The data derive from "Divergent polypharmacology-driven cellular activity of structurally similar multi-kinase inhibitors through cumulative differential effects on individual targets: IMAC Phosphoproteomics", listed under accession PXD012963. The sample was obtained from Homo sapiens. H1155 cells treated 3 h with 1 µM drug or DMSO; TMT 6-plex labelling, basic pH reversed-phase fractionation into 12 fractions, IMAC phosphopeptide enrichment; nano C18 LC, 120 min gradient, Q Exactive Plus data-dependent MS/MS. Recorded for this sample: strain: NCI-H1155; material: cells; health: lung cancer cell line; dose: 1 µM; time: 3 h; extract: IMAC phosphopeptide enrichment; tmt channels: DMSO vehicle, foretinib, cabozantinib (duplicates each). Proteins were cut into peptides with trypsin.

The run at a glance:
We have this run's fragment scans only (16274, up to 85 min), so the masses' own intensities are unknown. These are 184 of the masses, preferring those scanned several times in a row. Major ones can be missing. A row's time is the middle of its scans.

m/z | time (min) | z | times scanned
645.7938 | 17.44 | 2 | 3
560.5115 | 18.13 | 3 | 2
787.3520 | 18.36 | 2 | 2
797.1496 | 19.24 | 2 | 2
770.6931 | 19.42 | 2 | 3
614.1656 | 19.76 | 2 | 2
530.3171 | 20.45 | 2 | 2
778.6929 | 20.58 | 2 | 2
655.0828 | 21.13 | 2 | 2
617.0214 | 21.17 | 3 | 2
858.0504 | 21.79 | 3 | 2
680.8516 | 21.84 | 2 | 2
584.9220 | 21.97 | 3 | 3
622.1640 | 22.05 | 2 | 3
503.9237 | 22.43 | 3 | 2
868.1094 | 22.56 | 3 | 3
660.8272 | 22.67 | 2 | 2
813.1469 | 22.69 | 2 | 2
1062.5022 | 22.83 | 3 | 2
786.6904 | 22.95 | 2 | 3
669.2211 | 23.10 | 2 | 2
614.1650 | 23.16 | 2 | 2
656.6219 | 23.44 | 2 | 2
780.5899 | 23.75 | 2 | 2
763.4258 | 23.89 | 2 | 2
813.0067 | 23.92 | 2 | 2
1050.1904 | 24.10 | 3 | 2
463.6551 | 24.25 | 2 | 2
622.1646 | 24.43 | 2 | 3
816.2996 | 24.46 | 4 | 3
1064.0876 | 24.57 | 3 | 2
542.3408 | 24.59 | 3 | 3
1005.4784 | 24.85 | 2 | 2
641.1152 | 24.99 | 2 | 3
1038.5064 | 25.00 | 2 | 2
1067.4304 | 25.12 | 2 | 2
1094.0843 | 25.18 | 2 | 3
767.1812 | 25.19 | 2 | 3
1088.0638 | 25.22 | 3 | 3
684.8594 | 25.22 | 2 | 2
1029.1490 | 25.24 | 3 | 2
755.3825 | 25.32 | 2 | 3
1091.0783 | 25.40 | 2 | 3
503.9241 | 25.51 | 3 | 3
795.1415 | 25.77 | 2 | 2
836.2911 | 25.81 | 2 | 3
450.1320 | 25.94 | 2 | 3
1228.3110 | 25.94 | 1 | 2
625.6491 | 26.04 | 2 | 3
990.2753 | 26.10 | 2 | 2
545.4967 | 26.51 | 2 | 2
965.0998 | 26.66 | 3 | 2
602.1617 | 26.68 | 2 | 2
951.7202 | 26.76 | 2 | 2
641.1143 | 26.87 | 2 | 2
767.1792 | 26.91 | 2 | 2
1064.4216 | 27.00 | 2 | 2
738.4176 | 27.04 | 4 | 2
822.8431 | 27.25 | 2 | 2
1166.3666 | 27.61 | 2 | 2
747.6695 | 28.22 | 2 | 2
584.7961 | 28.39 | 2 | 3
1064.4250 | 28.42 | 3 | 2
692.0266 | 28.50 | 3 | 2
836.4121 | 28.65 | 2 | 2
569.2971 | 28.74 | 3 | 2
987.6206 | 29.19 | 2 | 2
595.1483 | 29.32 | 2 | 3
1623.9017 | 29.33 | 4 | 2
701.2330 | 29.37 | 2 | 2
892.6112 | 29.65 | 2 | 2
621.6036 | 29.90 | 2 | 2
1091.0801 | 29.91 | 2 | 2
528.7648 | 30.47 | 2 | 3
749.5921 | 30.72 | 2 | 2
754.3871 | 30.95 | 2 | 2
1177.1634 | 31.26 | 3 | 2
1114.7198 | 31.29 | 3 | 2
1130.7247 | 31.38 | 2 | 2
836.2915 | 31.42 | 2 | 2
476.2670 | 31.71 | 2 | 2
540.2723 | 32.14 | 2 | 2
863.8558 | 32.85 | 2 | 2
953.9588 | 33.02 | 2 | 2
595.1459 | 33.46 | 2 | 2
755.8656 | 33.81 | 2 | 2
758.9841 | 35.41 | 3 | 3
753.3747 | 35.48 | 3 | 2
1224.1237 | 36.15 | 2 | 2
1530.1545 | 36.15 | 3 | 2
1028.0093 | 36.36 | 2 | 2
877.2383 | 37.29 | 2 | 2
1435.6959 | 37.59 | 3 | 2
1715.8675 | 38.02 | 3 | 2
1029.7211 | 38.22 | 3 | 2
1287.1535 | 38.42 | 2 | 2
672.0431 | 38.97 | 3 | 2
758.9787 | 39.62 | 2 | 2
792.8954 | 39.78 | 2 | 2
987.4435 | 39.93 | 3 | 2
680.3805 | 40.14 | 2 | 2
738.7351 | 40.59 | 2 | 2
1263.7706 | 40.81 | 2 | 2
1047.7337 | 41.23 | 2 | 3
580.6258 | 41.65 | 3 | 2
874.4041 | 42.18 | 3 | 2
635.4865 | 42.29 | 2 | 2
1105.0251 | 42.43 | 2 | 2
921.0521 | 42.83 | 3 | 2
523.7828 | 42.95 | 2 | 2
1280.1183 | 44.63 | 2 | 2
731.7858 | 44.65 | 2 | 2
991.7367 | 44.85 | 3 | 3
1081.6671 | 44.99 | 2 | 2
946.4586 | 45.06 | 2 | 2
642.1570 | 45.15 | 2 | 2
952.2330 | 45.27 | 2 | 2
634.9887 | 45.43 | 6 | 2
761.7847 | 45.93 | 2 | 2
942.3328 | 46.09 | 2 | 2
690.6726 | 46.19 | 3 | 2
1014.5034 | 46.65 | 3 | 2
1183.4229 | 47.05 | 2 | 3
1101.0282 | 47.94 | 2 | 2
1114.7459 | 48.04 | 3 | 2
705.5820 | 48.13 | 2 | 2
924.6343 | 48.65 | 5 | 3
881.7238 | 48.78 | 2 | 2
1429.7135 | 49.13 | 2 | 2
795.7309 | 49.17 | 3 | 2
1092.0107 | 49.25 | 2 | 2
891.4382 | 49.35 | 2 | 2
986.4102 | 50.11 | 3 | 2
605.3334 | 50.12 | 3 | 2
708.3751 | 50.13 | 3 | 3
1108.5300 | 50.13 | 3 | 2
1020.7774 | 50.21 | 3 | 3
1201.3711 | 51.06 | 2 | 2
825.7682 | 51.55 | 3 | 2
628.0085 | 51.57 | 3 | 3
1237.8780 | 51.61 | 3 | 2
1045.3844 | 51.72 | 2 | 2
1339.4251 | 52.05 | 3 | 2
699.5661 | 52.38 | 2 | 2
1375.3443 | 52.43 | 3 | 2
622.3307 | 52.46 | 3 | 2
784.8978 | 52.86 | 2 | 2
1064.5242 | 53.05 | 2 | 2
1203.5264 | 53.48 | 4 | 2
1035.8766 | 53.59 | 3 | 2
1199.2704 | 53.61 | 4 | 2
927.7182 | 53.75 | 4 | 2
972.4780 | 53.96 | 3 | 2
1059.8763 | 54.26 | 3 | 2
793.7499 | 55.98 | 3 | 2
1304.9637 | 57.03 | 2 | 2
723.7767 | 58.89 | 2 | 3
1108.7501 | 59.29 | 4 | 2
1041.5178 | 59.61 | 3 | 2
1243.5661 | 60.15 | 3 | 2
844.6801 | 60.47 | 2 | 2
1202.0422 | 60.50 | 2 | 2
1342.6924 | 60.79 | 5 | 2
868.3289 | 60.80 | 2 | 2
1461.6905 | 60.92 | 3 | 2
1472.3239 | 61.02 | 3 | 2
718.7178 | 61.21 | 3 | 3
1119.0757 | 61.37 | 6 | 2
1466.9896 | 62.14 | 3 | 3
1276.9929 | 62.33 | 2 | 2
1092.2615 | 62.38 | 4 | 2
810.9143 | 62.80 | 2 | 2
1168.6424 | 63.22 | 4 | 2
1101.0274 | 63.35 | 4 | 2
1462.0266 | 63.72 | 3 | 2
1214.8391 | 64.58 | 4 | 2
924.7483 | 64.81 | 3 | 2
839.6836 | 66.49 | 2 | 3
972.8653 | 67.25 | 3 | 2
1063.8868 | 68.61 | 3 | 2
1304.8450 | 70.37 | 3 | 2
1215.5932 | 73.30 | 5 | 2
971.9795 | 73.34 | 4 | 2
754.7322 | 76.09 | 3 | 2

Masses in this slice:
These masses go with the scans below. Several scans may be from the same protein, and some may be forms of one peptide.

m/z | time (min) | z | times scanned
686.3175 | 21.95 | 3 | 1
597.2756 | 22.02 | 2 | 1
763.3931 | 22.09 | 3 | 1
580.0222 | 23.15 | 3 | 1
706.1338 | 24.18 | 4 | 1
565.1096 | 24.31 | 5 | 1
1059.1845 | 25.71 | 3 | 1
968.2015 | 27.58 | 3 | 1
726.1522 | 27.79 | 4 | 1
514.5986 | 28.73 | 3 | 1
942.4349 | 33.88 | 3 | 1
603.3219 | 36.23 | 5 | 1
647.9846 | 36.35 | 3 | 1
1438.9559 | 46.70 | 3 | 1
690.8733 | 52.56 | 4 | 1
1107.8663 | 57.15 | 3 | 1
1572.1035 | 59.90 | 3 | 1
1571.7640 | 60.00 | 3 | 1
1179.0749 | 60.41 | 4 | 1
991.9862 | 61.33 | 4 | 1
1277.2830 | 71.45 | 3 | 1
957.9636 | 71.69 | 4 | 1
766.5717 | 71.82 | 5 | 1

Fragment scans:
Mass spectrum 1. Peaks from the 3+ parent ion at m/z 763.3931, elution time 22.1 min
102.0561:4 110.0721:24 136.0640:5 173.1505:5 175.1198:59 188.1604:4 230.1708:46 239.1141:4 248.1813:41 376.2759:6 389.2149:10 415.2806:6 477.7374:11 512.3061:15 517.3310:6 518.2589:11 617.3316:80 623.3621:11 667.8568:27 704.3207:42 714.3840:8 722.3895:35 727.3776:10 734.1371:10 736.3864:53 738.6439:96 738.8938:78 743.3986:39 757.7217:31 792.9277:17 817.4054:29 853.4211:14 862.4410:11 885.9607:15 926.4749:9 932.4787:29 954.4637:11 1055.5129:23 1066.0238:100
Rank 1: (tmt)-LK(tmt)EC(cam)EDTHLGEEVDR
Match probability: 0.99
Could also be: none in contention
From: Nardilysin (NRDC, O43847)
Ion assignments:
  102.0561 immonium E
  110.0721 immonium H
  175.1198 y1
  230.1708 cleaved tag
  239.1141 internal TH
  389.2149 y3
  415.2806 b3 2+
  477.7374 y8 2+
  518.2589 y4
  617.3316 b6 2+
  667.8568 b7 2+
  704.3207 y6
  727.3776 b8-H2O 2+
  736.3864 b8 2+
  757.7217 prec-NH3 3+
  792.9277 b9 2+
  817.4054 y7
  885.9607 b11 2+
  954.4637 y8
  1055.5129 y9

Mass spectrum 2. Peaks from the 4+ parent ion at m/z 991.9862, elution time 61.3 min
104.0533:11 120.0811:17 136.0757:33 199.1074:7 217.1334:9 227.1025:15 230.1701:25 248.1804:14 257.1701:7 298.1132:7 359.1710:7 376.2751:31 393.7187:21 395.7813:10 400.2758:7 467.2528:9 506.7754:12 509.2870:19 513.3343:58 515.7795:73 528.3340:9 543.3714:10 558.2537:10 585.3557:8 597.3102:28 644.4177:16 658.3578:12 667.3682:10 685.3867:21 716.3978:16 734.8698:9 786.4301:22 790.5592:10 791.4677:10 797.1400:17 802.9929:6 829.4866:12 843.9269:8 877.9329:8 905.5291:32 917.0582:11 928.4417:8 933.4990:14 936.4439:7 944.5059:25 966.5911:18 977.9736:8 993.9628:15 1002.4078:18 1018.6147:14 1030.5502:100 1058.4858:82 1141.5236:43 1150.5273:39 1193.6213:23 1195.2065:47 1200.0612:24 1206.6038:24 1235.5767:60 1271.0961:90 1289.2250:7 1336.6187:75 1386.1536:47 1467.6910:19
Rank 1: (tmt)-AVQGMLDFDYVC(cam)SRDEPSVAAMVYPFTGDHK(tmt) with an M+1 precursor
Match probability: 0.99
Could also be: none in contention
From: ATP-citrate synthase (ACLY, P53396)
Ion assignments:
  104.0533 immonium M
  120.0811 immonium F
  136.0757 immonium Y
  199.1074 internal EP-CO
  227.1025 internal EP
  230.1701 cleaved tag
  257.1701 y2 2+
  376.2751 y1
  393.7187 y5 2+
  400.2758 b2
  467.2528 y6 2+
  506.7754 y7-H2O 2+
  513.3343 y2
  515.7795 y7 2+
  528.3340 b3
  585.3557 b4
  597.3102 y8 2+
  667.3682 y4-H2O
  685.3867 y4
  716.3978 b5
  786.4301 y5
  829.4866 b6
  933.4990 y6
  936.4439 b14 2+
  944.5059 b7
  993.9628 b15 2+
  1030.5502 y7
  1058.4858 b16 2+
  1141.5236 b18-H2O 2+
  1150.5273 b18 2+
  1193.6213 y8
  1200.0612 b19 2+
  1206.6038 b9
  1235.5767 b20 2+
  1271.0961 b21 2+
  1336.6187 b22 2+
  1386.1536 b23 2+
  1467.6910 b24 2+

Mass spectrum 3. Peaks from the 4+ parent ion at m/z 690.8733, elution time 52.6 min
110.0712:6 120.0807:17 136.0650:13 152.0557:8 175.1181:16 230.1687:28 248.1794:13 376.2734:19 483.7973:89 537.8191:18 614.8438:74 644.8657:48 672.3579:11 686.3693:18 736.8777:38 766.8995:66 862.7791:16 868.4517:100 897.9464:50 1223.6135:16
Rank 1: (tmt)-NMIK(tmt)EVDEDFDSK(tmt)LSFR
Match probability: 0.90
Could also be: none in contention
From: EF-hand domain-containing protein D2 (EFHD2, Q96C19)
Ion assignments:
  120.0807 immonium F
  175.1181 y1
  230.1687 cleaved tag
  483.7973 y6 2+
  537.8191 b5 2+
  614.8438 y8 2+
  644.8657 b7 2+
  672.3579 y9 2+
  686.3693 prec-H2O 4+
  736.8777 y10 2+
  766.8995 b9 2+
  897.9464 b11 2+

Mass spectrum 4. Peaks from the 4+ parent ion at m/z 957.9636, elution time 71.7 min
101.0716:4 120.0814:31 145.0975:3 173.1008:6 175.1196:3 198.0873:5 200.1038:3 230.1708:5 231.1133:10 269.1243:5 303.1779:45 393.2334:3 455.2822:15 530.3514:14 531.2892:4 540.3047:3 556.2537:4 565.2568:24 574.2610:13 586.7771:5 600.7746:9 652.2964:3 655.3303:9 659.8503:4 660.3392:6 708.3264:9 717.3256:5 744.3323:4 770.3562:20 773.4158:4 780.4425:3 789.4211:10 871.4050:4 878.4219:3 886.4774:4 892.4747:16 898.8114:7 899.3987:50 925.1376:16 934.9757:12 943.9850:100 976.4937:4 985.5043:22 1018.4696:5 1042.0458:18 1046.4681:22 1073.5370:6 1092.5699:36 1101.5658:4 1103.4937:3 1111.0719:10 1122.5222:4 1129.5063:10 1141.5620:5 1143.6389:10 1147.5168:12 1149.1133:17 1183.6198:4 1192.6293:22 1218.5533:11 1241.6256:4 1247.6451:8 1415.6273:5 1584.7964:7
Rank 1: (tmt)-YFDDEFTAQSITIT(ph)PPDRYDSLGLLELDQR with an M+1 precursor
Match probability: 0.99
Could also be: none in contention
From: RAC-beta serine/threonine-protein kinase (AKT2, P31751)
Ion assignments:
  101.0716 immonium Q
  120.0814 immonium F
  175.1196 y1
  200.1038 internal AQ
  230.1708 cleaved tag
  303.1779 y2
  393.2334 b1
  531.2892 y4
  540.3047 b2
  655.3303 b3
  744.3323 internal PPDRYD
  770.3562 b4
  773.4158 y6
  789.4211 y13 2+
  871.4050 a5
  899.3987 b5
  934.9757 y16-H2O 2+
  943.9850 y16 2+
  985.5043 y17-H3PO4 2+
  1018.4696 a6
  1042.0458 y18-H3PO4 2+
  1046.4681 b6
  1092.5699 y19-H3PO4 2+
  1129.5063 b7-H2O
  1141.5620 y19 2+
  1143.6389 y10
  1147.5168 b7
  1149.1133 y20-H3PO4 2+
  1192.6293 y21-H3PO4 2+
  1218.5533 b8
  1241.6256 y21 2+
  1415.6273 b10-H2O

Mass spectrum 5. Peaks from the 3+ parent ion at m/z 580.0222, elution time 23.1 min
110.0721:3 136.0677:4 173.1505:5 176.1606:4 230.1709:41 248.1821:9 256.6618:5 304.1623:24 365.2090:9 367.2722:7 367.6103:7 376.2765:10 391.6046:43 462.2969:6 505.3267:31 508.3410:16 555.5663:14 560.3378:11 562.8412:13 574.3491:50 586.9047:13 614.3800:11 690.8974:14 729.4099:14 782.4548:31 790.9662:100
Rank 1: (tmt)-LRDDFEK(tmt)K(tmt)
Match probability: 0.95
Could also be: none in contention
From: Thyroid hormone receptor-associated protein 3 (THRAP3, Q9Y2W1)
Ion assignments:
  230.1709 cleaved tag
  365.2090 b4 2+
  367.2722 y2 2+
  376.2765 y1
  505.3267 y4 2+
  562.8412 y5 2+
  574.3491 prec-NH3 3+
  614.3800 b3
  729.4099 b4

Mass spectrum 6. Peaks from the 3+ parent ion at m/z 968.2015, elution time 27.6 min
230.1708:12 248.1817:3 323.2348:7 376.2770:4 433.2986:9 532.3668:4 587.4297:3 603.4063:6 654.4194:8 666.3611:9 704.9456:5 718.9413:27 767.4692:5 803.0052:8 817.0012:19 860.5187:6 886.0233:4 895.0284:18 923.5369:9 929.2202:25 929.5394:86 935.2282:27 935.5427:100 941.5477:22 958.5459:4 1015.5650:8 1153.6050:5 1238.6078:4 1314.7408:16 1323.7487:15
Rank 1: (tmt)-K(tmt)FSK(tmt)EEPVSS(ph)GPEEAVGK(tmt) with an M+1 precursor
Match probability: 0.95
Could also be: (tmt)-K(tmt)FSK(tmt)EEPVS(ph)SGPEEAVGK(tmt) with an M+1 precursor (prob. 0.05)
These differ only in where the modification sits.
From: Nucleolar protein 56 (NOP56, O00567)
Ion assignments (top candidate):
  230.1708 cleaved tag
  376.2770 y1
  433.2986 y2
  532.3668 y3
  587.4297 b1
  603.4063 y4
  654.4194 b5 2+
  718.9413 b6 2+
  767.4692 b7 2+
  817.0012 b8 2+
  860.5187 b9 2+
  895.0284 b10-H3PO4 2+
  923.5369 b11-H3PO4 2+
  958.5459 y7
  1015.5650 y8

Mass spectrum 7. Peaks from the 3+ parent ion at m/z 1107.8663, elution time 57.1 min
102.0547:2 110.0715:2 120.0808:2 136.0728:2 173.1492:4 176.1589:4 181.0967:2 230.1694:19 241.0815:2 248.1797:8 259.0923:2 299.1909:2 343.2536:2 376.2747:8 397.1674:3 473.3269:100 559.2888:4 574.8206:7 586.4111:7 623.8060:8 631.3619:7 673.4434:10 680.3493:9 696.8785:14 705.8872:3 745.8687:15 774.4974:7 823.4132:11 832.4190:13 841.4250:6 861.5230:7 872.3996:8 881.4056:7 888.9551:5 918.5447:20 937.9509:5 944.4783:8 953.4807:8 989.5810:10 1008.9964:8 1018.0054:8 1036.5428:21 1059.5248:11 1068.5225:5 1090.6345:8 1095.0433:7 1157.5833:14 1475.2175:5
Rank 1: (tmt)-S(ph)FSK(tmt)EELMSS(ph)DLEETAGSTSIPK(tmt) with an M+1 precursor
Match probability: 0.55
Could also be: (tmt)-S(ph)FSK(tmt)EELMS(ph)SDLEETAGSTSIPK(tmt) with an M+1 precursor (prob. 0.40)
These differ only in where the modification sits.
From: Nucleolar protein 56 (NOP56, O00567)
Ion assignments (top candidate):
  102.0547 immonium E
  120.0808 immonium F
  230.1694 cleaved tag
  241.0815 internal EE-H2O
  259.0923 internal EE
  376.2747 y1
  397.1674 b1
  473.3269 y2
  559.2888 b5 2+
  574.8206 b6-H3PO4 2+
  586.4111 y3
  623.8060 b6 2+
  631.3619 b7-H3PO4 2+
  673.4434 y4
  680.3493 b7 2+
  696.8785 b8-H3PO4 2+
  745.8687 b8 2+
  774.4974 y5
  861.5230 y6
  881.4056 b11-H3PO4 2+
  918.5447 y7
  937.9509 b12-H3PO4 2+
  989.5810 y8
  1090.6345 y9

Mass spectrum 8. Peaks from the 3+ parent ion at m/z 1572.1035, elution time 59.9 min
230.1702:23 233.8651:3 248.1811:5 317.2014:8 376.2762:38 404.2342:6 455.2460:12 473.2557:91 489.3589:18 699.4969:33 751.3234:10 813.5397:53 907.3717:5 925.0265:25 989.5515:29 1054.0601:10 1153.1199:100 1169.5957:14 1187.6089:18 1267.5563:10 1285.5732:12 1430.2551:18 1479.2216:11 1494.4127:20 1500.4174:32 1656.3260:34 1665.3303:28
Rank 1: (tmt)-SSS(ph)PTSSLTQPIEMPTLSSS(ph)PTEERPTVGPGQQDNPLLK(tmt) with an M+2 precursor
Match probability: 0.70
Could also be: (tmt)-SSS(ph)PTSSLTQPIEMPTLS(ph)SSPTEERPTVGPGQQDNPLLK(tmt) with an M+2 precursor (prob. 0.05)
These differ only in where the modification sits.
From: Lysine-specific demethylase 3B (KDM3B, Q7LBC6), if the peptide is right
Ion assignments (top candidate):
  230.1702 cleaved tag
  317.2014 b1
  376.2762 y1
  404.2342 b2
  473.2557 b3-H3PO4
  489.3589 y2
  699.4969 y4
  751.3234 b5-H2O
  813.5397 y5
  925.0265 y15 2+
  989.5515 y16 2+
  1054.0601 y17 2+
  1153.1199 y19 2+
  1187.6089 b10-H3PO4
  1285.5732 b10
  1430.2551 y25-H3PO4 2+

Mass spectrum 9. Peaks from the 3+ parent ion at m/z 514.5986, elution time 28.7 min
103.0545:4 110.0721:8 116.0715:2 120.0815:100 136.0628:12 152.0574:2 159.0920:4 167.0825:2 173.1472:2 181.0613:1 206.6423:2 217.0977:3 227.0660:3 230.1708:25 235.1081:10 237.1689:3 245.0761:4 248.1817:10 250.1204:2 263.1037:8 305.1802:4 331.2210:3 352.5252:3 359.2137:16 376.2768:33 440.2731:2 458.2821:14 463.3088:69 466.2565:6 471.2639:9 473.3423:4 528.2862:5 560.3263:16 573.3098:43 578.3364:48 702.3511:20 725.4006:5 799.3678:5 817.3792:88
Rank 1: (tmt)-EVDEDFDSK(tmt)
Match probability: 0.99
Could also be: none in contention
From: EF-hand domain-containing protein D2 (EFHD2, Q96C19)
Ion assignments:
  120.0815 immonium F
  227.0660 internal DE-H2O
  230.1708 cleaved tag
  235.1081 internal DF-CO
  245.0761 internal DE
  263.1037 internal DF
  331.2210 a1
  359.2137 b1
  376.2768 y1
  440.2731 b2-H2O
  458.2821 b2
  463.3088 y2
  560.3263 y3-H2O
  573.3098 b3
  578.3364 y3
  702.3511 b4
  725.4006 y4
  799.3678 b5-H2O
  817.3792 b5

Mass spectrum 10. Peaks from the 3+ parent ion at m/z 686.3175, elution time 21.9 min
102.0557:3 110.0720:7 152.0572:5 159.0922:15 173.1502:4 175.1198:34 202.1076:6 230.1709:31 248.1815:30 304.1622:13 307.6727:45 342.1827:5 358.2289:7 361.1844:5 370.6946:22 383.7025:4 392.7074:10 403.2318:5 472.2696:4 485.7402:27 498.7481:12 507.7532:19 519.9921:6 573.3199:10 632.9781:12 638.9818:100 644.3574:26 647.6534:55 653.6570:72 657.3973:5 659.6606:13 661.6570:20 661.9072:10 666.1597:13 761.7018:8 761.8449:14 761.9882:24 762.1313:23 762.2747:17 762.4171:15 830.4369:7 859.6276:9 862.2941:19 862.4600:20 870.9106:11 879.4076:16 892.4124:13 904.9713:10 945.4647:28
Rank 1: (tmt)-QNTAWDTETS(ph)PRGER
Match probability: 0.98
Could also be: none in contention
From: Trinucleotide repeat-containing gene 6A protein (TNRC6A, Q8NDV7)
Ion assignments:
  102.0557 immonium E
  159.0922 immonium W
  175.1198 y1
  230.1709 cleaved tag
  304.1622 y2
  307.6727 y5 2+
  342.1827 y6-H3PO4 2+
  358.2289 b1
  361.1844 y3
  392.7074 y7-H3PO4 2+
  472.2696 b2
  507.7532 y9-H3PO4 2+
  573.3199 b3
  644.3574 b4
  653.6570 prec-H3PO4 3+
  830.4369 b5
  945.4647 b6

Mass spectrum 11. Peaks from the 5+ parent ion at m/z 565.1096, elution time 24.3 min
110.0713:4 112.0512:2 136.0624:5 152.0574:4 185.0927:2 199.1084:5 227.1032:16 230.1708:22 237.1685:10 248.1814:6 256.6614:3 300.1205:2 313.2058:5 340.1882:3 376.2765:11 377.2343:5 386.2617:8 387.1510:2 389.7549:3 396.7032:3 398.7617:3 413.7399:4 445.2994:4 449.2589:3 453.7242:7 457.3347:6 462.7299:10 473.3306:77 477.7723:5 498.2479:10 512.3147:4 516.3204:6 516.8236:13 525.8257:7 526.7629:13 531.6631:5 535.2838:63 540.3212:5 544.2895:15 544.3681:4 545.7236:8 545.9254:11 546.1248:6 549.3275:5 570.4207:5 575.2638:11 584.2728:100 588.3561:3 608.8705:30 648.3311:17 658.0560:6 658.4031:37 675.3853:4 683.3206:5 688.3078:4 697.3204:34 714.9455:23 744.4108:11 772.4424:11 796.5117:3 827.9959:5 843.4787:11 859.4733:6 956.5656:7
Rank 1: (tmt)-RGS(ph)LSNAGDPEIVK(tmt)SPSDPK(tmt)
Match probability: 0.90
Could also be: (tmt)-RGSLS(ph)NAGDPEIVK(tmt)SPSDPK(tmt) (prob. 0.05)
These differ only in where the modification sits.
From: Nardilysin (NRDC, O43847)
Ion assignments (top candidate):
  185.0927 internal SP
  199.1084 internal PE-CO
  227.1032 internal PE
  230.1708 cleaved tag
  237.1685 y2 2+
  256.6614 b3-H3PO4 2+
  300.1205 internal PSD
  313.2058 b4-H3PO4 2+
  340.1882 internal PEI
  376.2765 y1
  387.1510 internal SPSD
  396.7032 b5-H2O 2+
  413.7399 b6-H3PO4 2+
  445.2994 internal K(tmt)S
  449.2589 b7-H3PO4 2+
  453.7242 b6-H2O 2+
  457.3347 internal VK(tmt)
  462.7299 b6 2+
  473.3306 y2
  477.7723 b8-H3PO4 2+
  498.2479 b7 2+
  512.3147 b3-H3PO4
  526.7629 b8 2+
  535.2838 b9-H3PO4 2+
  544.3681 internal VK(tmt)S
  570.4207 internal IVK(tmt)
  575.2638 b9-H2O 2+
  584.2728 b9 2+
  588.3561 y3
  608.8705 y7 2+
  648.3311 b11-H3PO4 2+
  658.4031 y8 2+
  675.3853 y4
  697.3204 b11 2+
  714.9455 y9 2+
  772.4424 y5
  796.5117 internal PEIVK(tmt)
  827.9959 y11 2+
  859.4733 y6

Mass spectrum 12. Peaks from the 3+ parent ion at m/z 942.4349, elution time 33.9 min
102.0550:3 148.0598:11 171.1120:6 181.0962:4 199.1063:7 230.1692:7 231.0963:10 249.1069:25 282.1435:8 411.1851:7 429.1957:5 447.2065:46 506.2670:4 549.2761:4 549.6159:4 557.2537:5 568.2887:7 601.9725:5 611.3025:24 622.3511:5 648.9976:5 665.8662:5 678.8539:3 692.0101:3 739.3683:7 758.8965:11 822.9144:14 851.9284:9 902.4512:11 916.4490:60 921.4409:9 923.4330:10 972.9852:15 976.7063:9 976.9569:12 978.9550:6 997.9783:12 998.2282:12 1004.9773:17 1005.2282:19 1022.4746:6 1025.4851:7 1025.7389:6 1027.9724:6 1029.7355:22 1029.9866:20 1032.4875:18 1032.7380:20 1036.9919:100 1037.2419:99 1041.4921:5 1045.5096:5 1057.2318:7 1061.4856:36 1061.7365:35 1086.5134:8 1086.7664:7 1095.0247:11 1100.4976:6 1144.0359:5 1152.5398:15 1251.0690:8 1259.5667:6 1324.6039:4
Rank 1: (tmt)-WAHDK(tmt)FSGEEGEIEDDESGTE
Match probability: 0.99
Could also be: none in contention
From: Thyroid hormone receptor-associated protein 3 (THRAP3, Q9Y2W1)
Ion assignments:
  102.0550 immonium E
  148.0598 y1
  230.1692 cleaved tag
  231.0963 y2-H2O
  249.1069 y2
  429.1957 internal EGEI
  622.3511 b6 2+
  665.8662 b7 2+
  739.3683 b4
  758.8965 b9 2+
  851.9284 b11 2+
  916.4490 b12 2+
  972.9852 b13 2+
  1086.5134 b15-NH3 2+
  1095.0247 b15 2+
  1152.5398 b16 2+

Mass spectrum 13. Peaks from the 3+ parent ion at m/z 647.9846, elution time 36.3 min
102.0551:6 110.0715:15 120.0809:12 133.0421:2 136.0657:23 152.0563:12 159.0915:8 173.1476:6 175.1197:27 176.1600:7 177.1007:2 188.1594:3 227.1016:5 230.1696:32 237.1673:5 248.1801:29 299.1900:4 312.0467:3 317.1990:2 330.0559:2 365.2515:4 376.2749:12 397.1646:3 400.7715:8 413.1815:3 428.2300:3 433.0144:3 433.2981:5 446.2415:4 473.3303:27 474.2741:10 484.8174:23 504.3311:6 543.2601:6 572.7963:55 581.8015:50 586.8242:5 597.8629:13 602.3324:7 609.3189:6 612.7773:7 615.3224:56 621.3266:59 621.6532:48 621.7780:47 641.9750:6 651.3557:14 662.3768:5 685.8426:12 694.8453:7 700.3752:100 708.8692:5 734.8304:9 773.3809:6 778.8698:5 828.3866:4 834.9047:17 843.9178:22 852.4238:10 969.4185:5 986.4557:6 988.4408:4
Rank 1: (tmt)-S(ph)EDEK(tmt)DPEWLR
Match probability: 0.99
Could also be: none in contention
From: Polycomb protein SUZ12 (SUZ12, Q15022)
Ion assignments:
  102.0551 immonium E
  159.0915 immonium W
  175.1197 y1
  227.1016 internal PE
  230.1696 cleaved tag
  397.1646 b1
  413.1815 internal PEW
  428.2300 b2-H3PO4
  474.2741 y3
  543.2601 b3-H3PO4
  572.7963 b6-H3PO4 2+
  586.8242 y7 2+
  602.3324 internal DEK(tmt)
  612.7773 b6-H2O 2+
  615.3224 prec-H3PO4 3+
  621.3266 b7-H3PO4 2+
  621.7780 b6 2+
  641.9750 prec-H2O 3+
  651.3557 y8 2+
  685.8426 b8-H3PO4 2+
  700.3752 y5
  708.8692 y9 2+
  734.8304 b8 2+
  773.3809 y10 2+
  778.8698 b9-H3PO4 2+

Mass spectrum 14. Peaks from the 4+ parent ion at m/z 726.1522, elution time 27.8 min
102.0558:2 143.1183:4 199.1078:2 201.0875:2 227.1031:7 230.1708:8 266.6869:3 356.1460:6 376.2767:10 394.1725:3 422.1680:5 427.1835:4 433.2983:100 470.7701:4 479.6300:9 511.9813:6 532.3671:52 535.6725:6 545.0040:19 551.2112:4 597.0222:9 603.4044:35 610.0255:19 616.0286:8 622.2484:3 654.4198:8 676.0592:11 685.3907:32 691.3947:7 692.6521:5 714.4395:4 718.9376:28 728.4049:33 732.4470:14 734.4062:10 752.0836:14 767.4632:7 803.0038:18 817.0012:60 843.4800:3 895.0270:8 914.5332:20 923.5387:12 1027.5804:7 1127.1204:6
Rank 1: (tmt)-K(tmt)FSK(tmt)EEPVSS(ph)GPEEAVGK(tmt)
Match probability: 0.60
Could also be: (tmt)-K(tmt)FSK(tmt)EEPVS(ph)SGPEEAVGK(tmt) (prob. 0.40)
These differ only in where the modification sits.
From: Nucleolar protein 56 (NOP56, O00567)
Ion assignments (top candidate):
  102.0558 immonium E
  199.1078 internal EP-CO
  201.0875 internal EA
  227.1031 internal EP
  230.1708 cleaved tag
  266.6869 y3 2+
  356.1460 internal EEP
  376.2767 y1
  427.1835 internal PEEA
  433.2983 y2
  470.7701 y7-H2O 2+
  479.6300 b6 3+
  511.9813 b7 3+
  532.3671 y3
  545.0040 b8 3+
  603.4044 y4
  654.4198 b5 2+
  714.4395 y5-H2O
  718.9376 b6 2+
  732.4470 y5
  767.4632 b7 2+
  817.0012 b8 2+
  843.4800 y6-H2O
  895.0270 b10-H3PO4 2+
  923.5387 b11-H3PO4 2+

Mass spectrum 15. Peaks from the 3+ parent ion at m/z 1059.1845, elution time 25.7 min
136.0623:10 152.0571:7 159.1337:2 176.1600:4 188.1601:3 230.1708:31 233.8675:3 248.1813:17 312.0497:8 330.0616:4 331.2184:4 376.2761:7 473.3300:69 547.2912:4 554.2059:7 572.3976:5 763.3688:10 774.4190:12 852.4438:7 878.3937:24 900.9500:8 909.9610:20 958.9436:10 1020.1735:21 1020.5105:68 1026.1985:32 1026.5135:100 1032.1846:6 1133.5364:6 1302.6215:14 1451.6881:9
Rank 1: (tmt)-TSETDDGVVGK(tmt)SS(ph)DGEDEQQVPK(tmt) with an M+1 precursor
Match probability: 0.50
Could also be: (tmt)-TSETDDGVVGK(tmt)S(ph)SDGEDEQQVPK(tmt) with an M+1 precursor (prob. 0.45)
These differ only in where the modification sits.
From: Nuclear factor interleukin-3-regulated protein (NFIL3, Q16649)
Ion assignments (top candidate):
  230.1708 cleaved tag
  331.2184 b1
  376.2761 y1
  473.3300 y2
  547.2912 b3
  572.3976 y3
  763.3688 b5
  774.4190 b11 2+
  852.4438 b13-H3PO4 2+
  878.3937 b6
  909.9610 b14-H3PO4 2+
  958.9436 b14 2+
  1026.1985 prec-H3PO4 3+
  1302.6215 b21-H3PO4 2+

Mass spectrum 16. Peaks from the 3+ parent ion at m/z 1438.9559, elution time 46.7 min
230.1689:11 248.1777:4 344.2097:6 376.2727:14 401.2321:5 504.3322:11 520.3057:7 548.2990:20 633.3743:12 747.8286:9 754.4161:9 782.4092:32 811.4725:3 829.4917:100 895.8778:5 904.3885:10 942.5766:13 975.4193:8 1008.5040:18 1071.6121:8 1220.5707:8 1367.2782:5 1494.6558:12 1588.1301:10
Rank 1: (tmt)-NGFPHPEPDC(cam)NPSEAASEES(ph)NS(ph)EIEQEIPVEQK(tmt) with an M+2 precursor
Match probability: 0.20
Could also be: (tmt)-NGFPHPEPDC(cam)NPSEAAS(ph)EESNS(ph)EIEQEIPVEQK(tmt) with an M+2 precursor (prob. 0.20); (tmt)-NGFPHPEPDC(cam)NPSEAAS(ph)EES(ph)NSEIEQEIPVEQK(tmt) with an M+2 precursor (prob. 0.20); (tmt)-NGFPHPEPDC(cam)NPSEAAS(ph)EES(ph)N(deam)SEIEQEIPVEQK(tmt) with an M+1 precursor (prob. 0.10)
From: Nucleolar RNA helicase 2 (DDX21, Q9NR30), if the peptide is right
Ion assignments (top candidate):
  230.1689 cleaved tag
  344.2097 b1
  376.2727 y1
  401.2321 b2
  504.3322 y2
  520.3057 a3
  548.2990 b3
  633.3743 y3
  747.8286 b11 2+
  754.4161 a5
  782.4092 b5
  811.4725 y5-H2O
  829.4917 y5
  895.8778 b14-NH3 2+
  904.3885 b14 2+
  942.5766 y6
  975.4193 b16 2+
  1008.5040 b7
  1071.6121 y7
  1220.5707 b9
  1494.6558 b11

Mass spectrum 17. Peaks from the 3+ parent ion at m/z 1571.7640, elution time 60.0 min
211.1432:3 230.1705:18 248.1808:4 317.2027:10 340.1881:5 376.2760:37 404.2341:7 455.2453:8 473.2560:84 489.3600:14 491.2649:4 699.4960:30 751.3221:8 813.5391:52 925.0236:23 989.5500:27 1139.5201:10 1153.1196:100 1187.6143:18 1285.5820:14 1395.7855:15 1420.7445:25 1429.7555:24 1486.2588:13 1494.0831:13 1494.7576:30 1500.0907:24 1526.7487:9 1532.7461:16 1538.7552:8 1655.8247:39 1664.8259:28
Rank 1: (tmt)-SSS(ph)PTSSLTQPIEMPTLSSS(ph)PTEERPTVGPGQQDNPLLK(tmt) with an M+1 precursor
Match probability: 0.60
Could also be: (tmt)-SSS(ph)PTSSLTQPIEMPTLS(ph)SSPTEERPTVGPGQQDNPLLK(tmt) with an M+1 precursor (prob. 0.05)
These differ only in where the modification sits.
From: Lysine-specific demethylase 3B (KDM3B, Q7LBC6), if the peptide is right
Ion assignments (top candidate):
  211.1432 internal PI
  230.1705 cleaved tag
  317.2027 b1
  340.1881 internal PIE
  376.2760 y1
  404.2341 b2
  473.2560 b3-H3PO4
  489.3600 y2
  699.4960 y4
  751.3221 b5-H2O
  813.5391 y5
  925.0236 y15 2+
  989.5500 y16 2+
  1139.5201 b9-H2O
  1153.1196 y19 2+
  1187.6143 b10-H3PO4
  1285.5820 b10
  1395.7855 y11

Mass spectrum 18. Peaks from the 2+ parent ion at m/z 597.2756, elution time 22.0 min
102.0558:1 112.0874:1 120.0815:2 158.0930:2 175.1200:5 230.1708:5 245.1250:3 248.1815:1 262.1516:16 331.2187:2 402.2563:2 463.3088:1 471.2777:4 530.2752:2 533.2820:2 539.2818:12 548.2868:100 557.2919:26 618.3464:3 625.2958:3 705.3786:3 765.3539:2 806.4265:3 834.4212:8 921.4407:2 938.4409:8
Rank 1: (tmt)-TAS(ph)FSESR
Match probability: 0.98
Could also be: none in contention
From: ATP-citrate synthase (ACLY, P53396)
Ion assignments:
  102.0558 immonium E
  112.0874 immonium R-NH3
  120.0815 immonium F
  158.0930 y1-NH3
  175.1200 y1
  230.1708 cleaved tag
  245.1250 y2-NH3
  262.1516 y2
  331.2187 b1
  402.2563 b2
  471.2777 b3-H3PO4
  548.2868 prec-H3PO4 2+
  618.3464 b4-H3PO4
  625.2958 y5
  705.3786 b5-H3PO4
  765.3539 y7-H3PO4
  834.4212 b6-H3PO4

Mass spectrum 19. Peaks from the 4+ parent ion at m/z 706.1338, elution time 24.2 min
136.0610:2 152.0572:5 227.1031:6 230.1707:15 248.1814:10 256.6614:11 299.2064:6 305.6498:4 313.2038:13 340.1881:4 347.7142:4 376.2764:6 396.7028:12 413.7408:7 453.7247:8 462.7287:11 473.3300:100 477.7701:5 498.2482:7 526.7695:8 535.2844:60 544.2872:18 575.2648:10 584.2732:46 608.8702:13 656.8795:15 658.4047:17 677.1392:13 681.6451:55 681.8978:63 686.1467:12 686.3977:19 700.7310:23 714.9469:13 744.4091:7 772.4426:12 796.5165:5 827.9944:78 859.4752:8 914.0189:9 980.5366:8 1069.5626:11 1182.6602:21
The same neutral mass as scan 11, at another charge and at about the same time. Shared peaks include scan 11's y1, y2, y5, y6, y7 2+, y8 2+, y9 2+ and y11 2+.
Rank 1: (tmt)-RGS(ph)LSNAGDPEIVK(tmt)SPSDPK(tmt)
Match probability: 0.98
Could also be: none in contention
From: Nardilysin (NRDC, O43847)
Ion assignments:
  227.1031 internal PE
  230.1707 cleaved tag
  256.6614 b3-H3PO4 2+
  305.6498 b3 2+
  313.2038 b4-H3PO4 2+
  340.1881 internal PEI
  376.2764 y1
  396.7028 b5-H2O 2+
  413.7408 b6-H3PO4 2+
  453.7247 b6-H2O 2+
  462.7287 b6 2+
  473.3300 y2
  477.7701 b8-H3PO4 2+
  498.2482 b7 2+
  535.2844 b9-H3PO4 2+
  575.2648 b9-H2O 2+
  584.2732 b9 2+
  608.8702 y7 2+
  658.4047 y8 2+
  681.6451 prec-H3PO4 4+
  681.8978 prec-H3PO4 4+ isotope
  714.9469 y9 2+
  772.4426 y5
  796.5165 internal PEIVK(tmt)
  827.9944 y11 2+
  859.4752 y6
  914.0189 y13 2+
  1069.5626 b9-H3PO4

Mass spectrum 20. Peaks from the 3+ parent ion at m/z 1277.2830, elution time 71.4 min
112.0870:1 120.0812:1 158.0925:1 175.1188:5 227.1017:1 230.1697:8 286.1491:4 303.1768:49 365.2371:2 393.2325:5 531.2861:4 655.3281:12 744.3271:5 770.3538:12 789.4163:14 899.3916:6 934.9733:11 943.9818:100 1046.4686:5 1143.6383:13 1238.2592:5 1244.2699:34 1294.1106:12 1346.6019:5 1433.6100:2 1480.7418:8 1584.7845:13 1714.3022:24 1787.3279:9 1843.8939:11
Rank 1: (tmt)-YFDDEFTAQSITIT(ph)PPDRYDSLGLLELDQR with an M+2 precursor
Match probability: 0.65
Could also be: (tmt)-YFDDEFTAQS(ph)ITITPPDRYDSLGLLELDQR with an M+2 precursor (prob. 0.15); (tmt)-YFDDEFTAQSIT(ph)ITPPDRYDSLGLLELDQR with an M+2 precursor (prob. 0.05)
These differ only in where the modification sits.
From: RAC-beta serine/threonine-protein kinase (AKT2, P31751)
Ion assignments (top candidate):
  112.0870 immonium R-NH3
  120.0812 immonium F
  158.0925 y1-NH3
  175.1188 y1
  230.1697 cleaved tag
  286.1491 y2-NH3
  303.1768 y2
  365.2371 a1
  393.2325 b1
  531.2861 y4
  655.3281 b3
  744.3271 internal PPDRYD
  770.3538 b4
  789.4163 y13 2+
  899.3916 b5
  934.9733 y16-H2O 2+
  943.9818 y16 2+
  1046.4686 b6
  1143.6383 y10
  1294.1106 b20-H3PO4 2+
  1346.6019 b9
  1480.7418 y26-H3PO4 2+
  1843.8939 b14-H3PO4

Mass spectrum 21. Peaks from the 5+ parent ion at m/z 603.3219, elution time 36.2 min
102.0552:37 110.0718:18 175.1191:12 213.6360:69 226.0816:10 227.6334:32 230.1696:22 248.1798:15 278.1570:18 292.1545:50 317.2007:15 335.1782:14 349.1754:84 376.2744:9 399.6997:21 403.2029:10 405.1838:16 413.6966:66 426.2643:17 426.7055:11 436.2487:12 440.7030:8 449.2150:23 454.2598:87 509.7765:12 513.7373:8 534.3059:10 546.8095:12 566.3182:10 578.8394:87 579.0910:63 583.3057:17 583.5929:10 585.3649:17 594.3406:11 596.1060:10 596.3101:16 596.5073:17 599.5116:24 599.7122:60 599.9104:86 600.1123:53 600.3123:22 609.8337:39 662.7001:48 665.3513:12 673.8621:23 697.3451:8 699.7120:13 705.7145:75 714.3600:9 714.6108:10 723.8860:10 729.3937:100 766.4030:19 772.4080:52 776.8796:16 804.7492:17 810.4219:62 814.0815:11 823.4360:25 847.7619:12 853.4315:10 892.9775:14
Rank 1: (tmt)-SHENEAEALRGEIQSLK(tmt)EENNR with an M+1 precursor
Match probability: 0.99
Could also be: none in contention
From: Unconventional myosin-Va (MYO5A, Q9Y4I1)
Ion assignments:
  102.0552 immonium E
  110.0718 immonium H
  175.1191 y1
  227.6334 b2 2+
  230.1696 cleaved tag
  292.1545 b3 2+
  317.2007 b1
  349.1754 b4 2+
  403.2029 y3
  405.1838 b5-NH3 2+
  413.6966 b5 2+
  426.2643 a2
  436.2487 b2-H2O
  440.7030 b6-NH3 2+
  449.2150 b6 2+
  454.2598 b2
  509.7765 y6 2+
  513.7373 b7 2+
  566.3182 y7 2+
  583.3057 b3
  599.5116 prec-H2O 5+
  599.7122 prec-NH3 5+
  599.9104 prec-NH3 5+ isotope
  600.1123 prec-NH3 5+ 2nd isotope
  600.3123 prec-NH3 5+ 3rd isotope
  609.8337 y8 2+
  662.7001 y15 3+
  673.8621 y9 2+
  697.3451 b4
  705.7145 y16 3+
  729.3937 y17 3+
  772.4080 y18 3+
  776.8796 b12 2+
  810.4219 y19 3+
  823.4360 y12 2+
  853.4315 y20 3+
  892.9775 y13-NH3 2+

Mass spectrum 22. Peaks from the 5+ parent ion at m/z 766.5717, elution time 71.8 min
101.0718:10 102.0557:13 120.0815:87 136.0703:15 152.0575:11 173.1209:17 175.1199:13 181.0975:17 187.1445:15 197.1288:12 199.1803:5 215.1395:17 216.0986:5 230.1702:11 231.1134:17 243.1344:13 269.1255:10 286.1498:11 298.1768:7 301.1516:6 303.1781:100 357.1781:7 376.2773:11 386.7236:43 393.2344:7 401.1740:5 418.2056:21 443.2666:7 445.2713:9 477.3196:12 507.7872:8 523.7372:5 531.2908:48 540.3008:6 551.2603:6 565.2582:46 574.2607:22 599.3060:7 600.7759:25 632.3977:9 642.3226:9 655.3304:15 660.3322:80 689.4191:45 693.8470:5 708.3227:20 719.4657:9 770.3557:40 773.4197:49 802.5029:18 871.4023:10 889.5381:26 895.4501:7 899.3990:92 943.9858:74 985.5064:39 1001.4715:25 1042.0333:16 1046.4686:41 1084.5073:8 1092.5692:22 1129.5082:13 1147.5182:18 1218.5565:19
Rank 1: (tmt)-YFDDEFTAQSITIT(ph)PPDRYDSLGLLELDQR with an M+1 precursor
Match probability: 0.95
Could also be: none in contention
From: RAC-beta serine/threonine-protein kinase (AKT2, P31751)
Ion assignments:
  101.0718 immonium Q
  102.0557 immonium E
  120.0815 immonium F
  175.1199 y1
  187.1445 internal IT-CO
  197.1288 internal IT-H2O
  215.1395 internal IT
  216.0986 internal QS
  230.1702 cleaved tag
  243.1344 internal LE
  286.1498 y2-NH3
  301.1516 internal TAQ
  303.1781 y2
  357.1781 internal LDQ
  393.2344 b1
  418.2056 y3
  531.2908 y4
  540.3008 b2
  642.3226 y5-H2O
  655.3304 b3
  660.3322 y5
  770.3557 b4
  773.4197 y6
  871.4023 a5
  899.3990 b5
  943.9858 y16 2+
  985.5064 y17-H3PO4 2+
  1046.4686 b6
  1092.5692 y19-H3PO4 2+
  1129.5082 b7-H2O
  1147.5182 b7
  1218.5565 b8

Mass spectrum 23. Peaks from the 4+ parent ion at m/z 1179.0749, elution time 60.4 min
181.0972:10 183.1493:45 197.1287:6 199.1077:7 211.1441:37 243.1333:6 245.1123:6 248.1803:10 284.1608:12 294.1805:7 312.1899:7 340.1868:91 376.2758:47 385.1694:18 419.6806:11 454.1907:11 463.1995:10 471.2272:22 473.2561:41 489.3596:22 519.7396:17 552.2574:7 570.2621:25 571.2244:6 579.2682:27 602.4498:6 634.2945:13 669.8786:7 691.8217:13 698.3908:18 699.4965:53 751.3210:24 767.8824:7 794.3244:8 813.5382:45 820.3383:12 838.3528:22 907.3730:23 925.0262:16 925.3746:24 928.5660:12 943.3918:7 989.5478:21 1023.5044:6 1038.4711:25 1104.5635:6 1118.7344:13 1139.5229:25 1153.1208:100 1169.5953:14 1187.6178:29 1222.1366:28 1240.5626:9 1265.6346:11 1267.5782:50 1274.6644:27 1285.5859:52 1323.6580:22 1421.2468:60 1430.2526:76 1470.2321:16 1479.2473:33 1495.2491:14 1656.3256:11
Rank 1: (tmt)-SSS(ph)PTSSLTQPIEMPTLSSS(ph)PTEERPTVGPGQQDNPLLK(tmt) with an M+1 precursor
Match probability: 0.25
Could also be: (tmt)-SSS(ph)PTS(ph)SLTQPIEMPTLSSSPTEERPTVGPGQQDNPLLK(tmt) with an M+1 precursor (prob. 0.10); (tmt)-SS(ph)SPTSSLTQPIEMPTLSSS(ph)PTEERPTVGPGQQDNPLLK(tmt) with an M+1 precursor (prob. 0.10); (tmt)-SSS(ph)PT(ph)SSLTQPIEMPTLSSSPTEERPTVGPGQQDNPLLK(tmt) with an M+1 precursor (prob. 0.05)
These differ only in where the modification sits.
From: Lysine-specific demethylase 3B (KDM3B, Q7LBC6), if the peptide is right
Ion assignments (top candidate):
  181.0972 internal PT-H2O
  183.1493 internal PI-CO
  199.1077 internal PT
  211.1441 internal PI
  243.1333 internal IE
  294.1805 internal PTL-H2O
  312.1899 internal PTL
  340.1868 internal PIE
  376.2758 y1
  471.2272 internal PIEM
  473.2561 b3-H3PO4
  489.3596 y2
  669.8786 y10 2+
  698.3908 y11 2+
  699.4965 y4
  751.3210 b5-H2O
  813.5382 y5
  838.3528 b6-H2O
  925.0262 y15 2+
  928.5660 y6
  943.3918 b7
  989.5478 y16 2+
  1038.4711 b8-H2O
  1139.5229 b9-H2O
  1153.1208 y19 2+
  1187.6178 b10-H3PO4
  1267.5782 b10-H2O
  1274.6644 y22-H3PO4 2+
  1285.5859 b10
  1323.6580 y22 2+
  1430.2526 y25-H3PO4 2+
  1470.2321 y25-H2O 2+
  1479.2473 y25 2+

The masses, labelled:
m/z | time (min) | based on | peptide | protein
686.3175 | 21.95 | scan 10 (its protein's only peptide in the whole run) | (tmt)-QNTAWDTETS(ph)PRGER | TNRC6A (rests on one peptide)
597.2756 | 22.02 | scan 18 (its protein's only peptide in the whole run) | (tmt)-TAS(ph)FSESR | ACLY (rests on one peptide)
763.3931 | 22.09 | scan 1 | (tmt)-LK(tmt)EC(cam)EDTHLGEEVDR | NRDC
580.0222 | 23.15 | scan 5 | (tmt)-LRDDFEK(tmt)K(tmt) | THRAP3
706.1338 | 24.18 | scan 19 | (tmt)-RGS(ph)LSNAGDPEIVK(tmt)SPSDPK(tmt) | NRDC
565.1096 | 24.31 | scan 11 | (tmt)-RGS(ph)LSNAGDPEIVK(tmt)SPSDPK(tmt) (site uncertain) | NRDC
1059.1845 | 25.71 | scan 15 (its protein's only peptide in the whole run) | (tmt)-TSETDDGVVGK(tmt)SS(ph)DGEDEQQVPK(tmt) with an M+1 precursor (site uncertain) | NFIL3 (rests on one peptide)
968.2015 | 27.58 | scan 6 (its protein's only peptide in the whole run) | (tmt)-K(tmt)FSK(tmt)EEPVSS(ph)GPEEAVGK(tmt) with an M+1 precursor (site uncertain) | NOP56 (rests on one peptide)
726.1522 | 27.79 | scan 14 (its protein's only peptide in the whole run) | (tmt)-K(tmt)FSK(tmt)EEPVSS(ph)GPEEAVGK(tmt) (site uncertain) | NOP56 (rests on one peptide)
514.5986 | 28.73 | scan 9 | (tmt)-EVDEDFDSK(tmt) | EFHD2
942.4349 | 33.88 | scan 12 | (tmt)-WAHDK(tmt)FSGEEGEIEDDESGTE | THRAP3
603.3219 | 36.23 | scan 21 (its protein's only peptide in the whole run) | (tmt)-SHENEAEALRGEIQSLK(tmt)EENNR with an M+1 precursor | MYO5A (rests on one peptide)
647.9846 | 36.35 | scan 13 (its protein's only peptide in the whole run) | (tmt)-S(ph)EDEK(tmt)DPEWLR | SUZ12 (rests on one peptide)
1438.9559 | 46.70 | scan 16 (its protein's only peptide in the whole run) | (tmt)-NGFPHPEPDC(cam)NPSEAASEES(ph)NS(ph)EIEQEIPVEQK(tmt) with an M+2 precursor (only a guess) | DDX21, if the peptide is right (rests on one peptide)
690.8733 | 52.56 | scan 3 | (tmt)-NMIK(tmt)EVDEDFDSK(tmt)LSFR | EFHD2
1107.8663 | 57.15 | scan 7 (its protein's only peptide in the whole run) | (tmt)-S(ph)FSK(tmt)EELMSS(ph)DLEETAGSTSIPK(tmt) with an M+1 precursor (site uncertain) | NOP56 (rests on one peptide)
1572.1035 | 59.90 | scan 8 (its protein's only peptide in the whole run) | (tmt)-SSS(ph)PTSSLTQPIEMPTLSSS(ph)PTEERPTVGPGQQDNPLLK(tmt) with an M+2 precursor (uncertain) | KDM3B, if the peptide is right (rests on one peptide)
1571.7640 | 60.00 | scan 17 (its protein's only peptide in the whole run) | (tmt)-SSS(ph)PTSSLTQPIEMPTLSSS(ph)PTEERPTVGPGQQDNPLLK(tmt) with an M+1 precursor (uncertain) | KDM3B, if the peptide is right (rests on one peptide)
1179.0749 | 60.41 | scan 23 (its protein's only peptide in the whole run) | (tmt)-SSS(ph)PTSSLTQPIEMPTLSSS(ph)PTEERPTVGPGQQDNPLLK(tmt) with an M+1 precursor (only a guess) | KDM3B, if the peptide is right (rests on one peptide)
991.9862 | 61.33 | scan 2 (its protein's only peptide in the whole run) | (tmt)-AVQGMLDFDYVC(cam)SRDEPSVAAMVYPFTGDHK(tmt) with an M+1 precursor | ACLY (rests on one peptide)
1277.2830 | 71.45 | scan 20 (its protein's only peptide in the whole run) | (tmt)-YFDDEFTAQSITIT(ph)PPDRYDSLGLLELDQR with an M+2 precursor (site uncertain) | AKT2 (rests on one peptide)
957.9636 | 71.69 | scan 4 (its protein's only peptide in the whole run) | (tmt)-YFDDEFTAQSITIT(ph)PPDRYDSLGLLELDQR with an M+1 precursor | AKT2 (rests on one peptide)
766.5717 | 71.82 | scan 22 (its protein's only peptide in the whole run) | (tmt)-YFDDEFTAQSITIT(ph)PPDRYDSLGLLELDQR with an M+1 precursor | AKT2 (rests on one peptide)

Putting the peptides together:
- Scans 1, 11 and 19: 2 peptides of Nardilysin (NRDC, O43847). These scans cover residues 92-111 and 1024-1038 of its 1151 residues.
- Scans 2 and 18: 2 peptides of ATP-citrate synthase (ACLY, P53396). These scans cover residues 453-460 and 508-538 of its 1101 residues.
- Scans 3 and 9: 2 peptides of EF-hand domain-containing protein D2 (EFHD2, Q96C19). These scans cover residues 135-151 of its 240 residues.
- Scans 5 and 12: 2 peptides of Thyroid hormone receptor-associated protein 3 (THRAP3, Q9Y2W1). These scans cover residues 414-421 and 922-942 of its 955 residues.
- Scans 6, 7 and 14: 2 peptides of Nucleolar protein 56 (NOP56, O00567). These scans cover residues 511-533 and 561-578 of its 594 residues.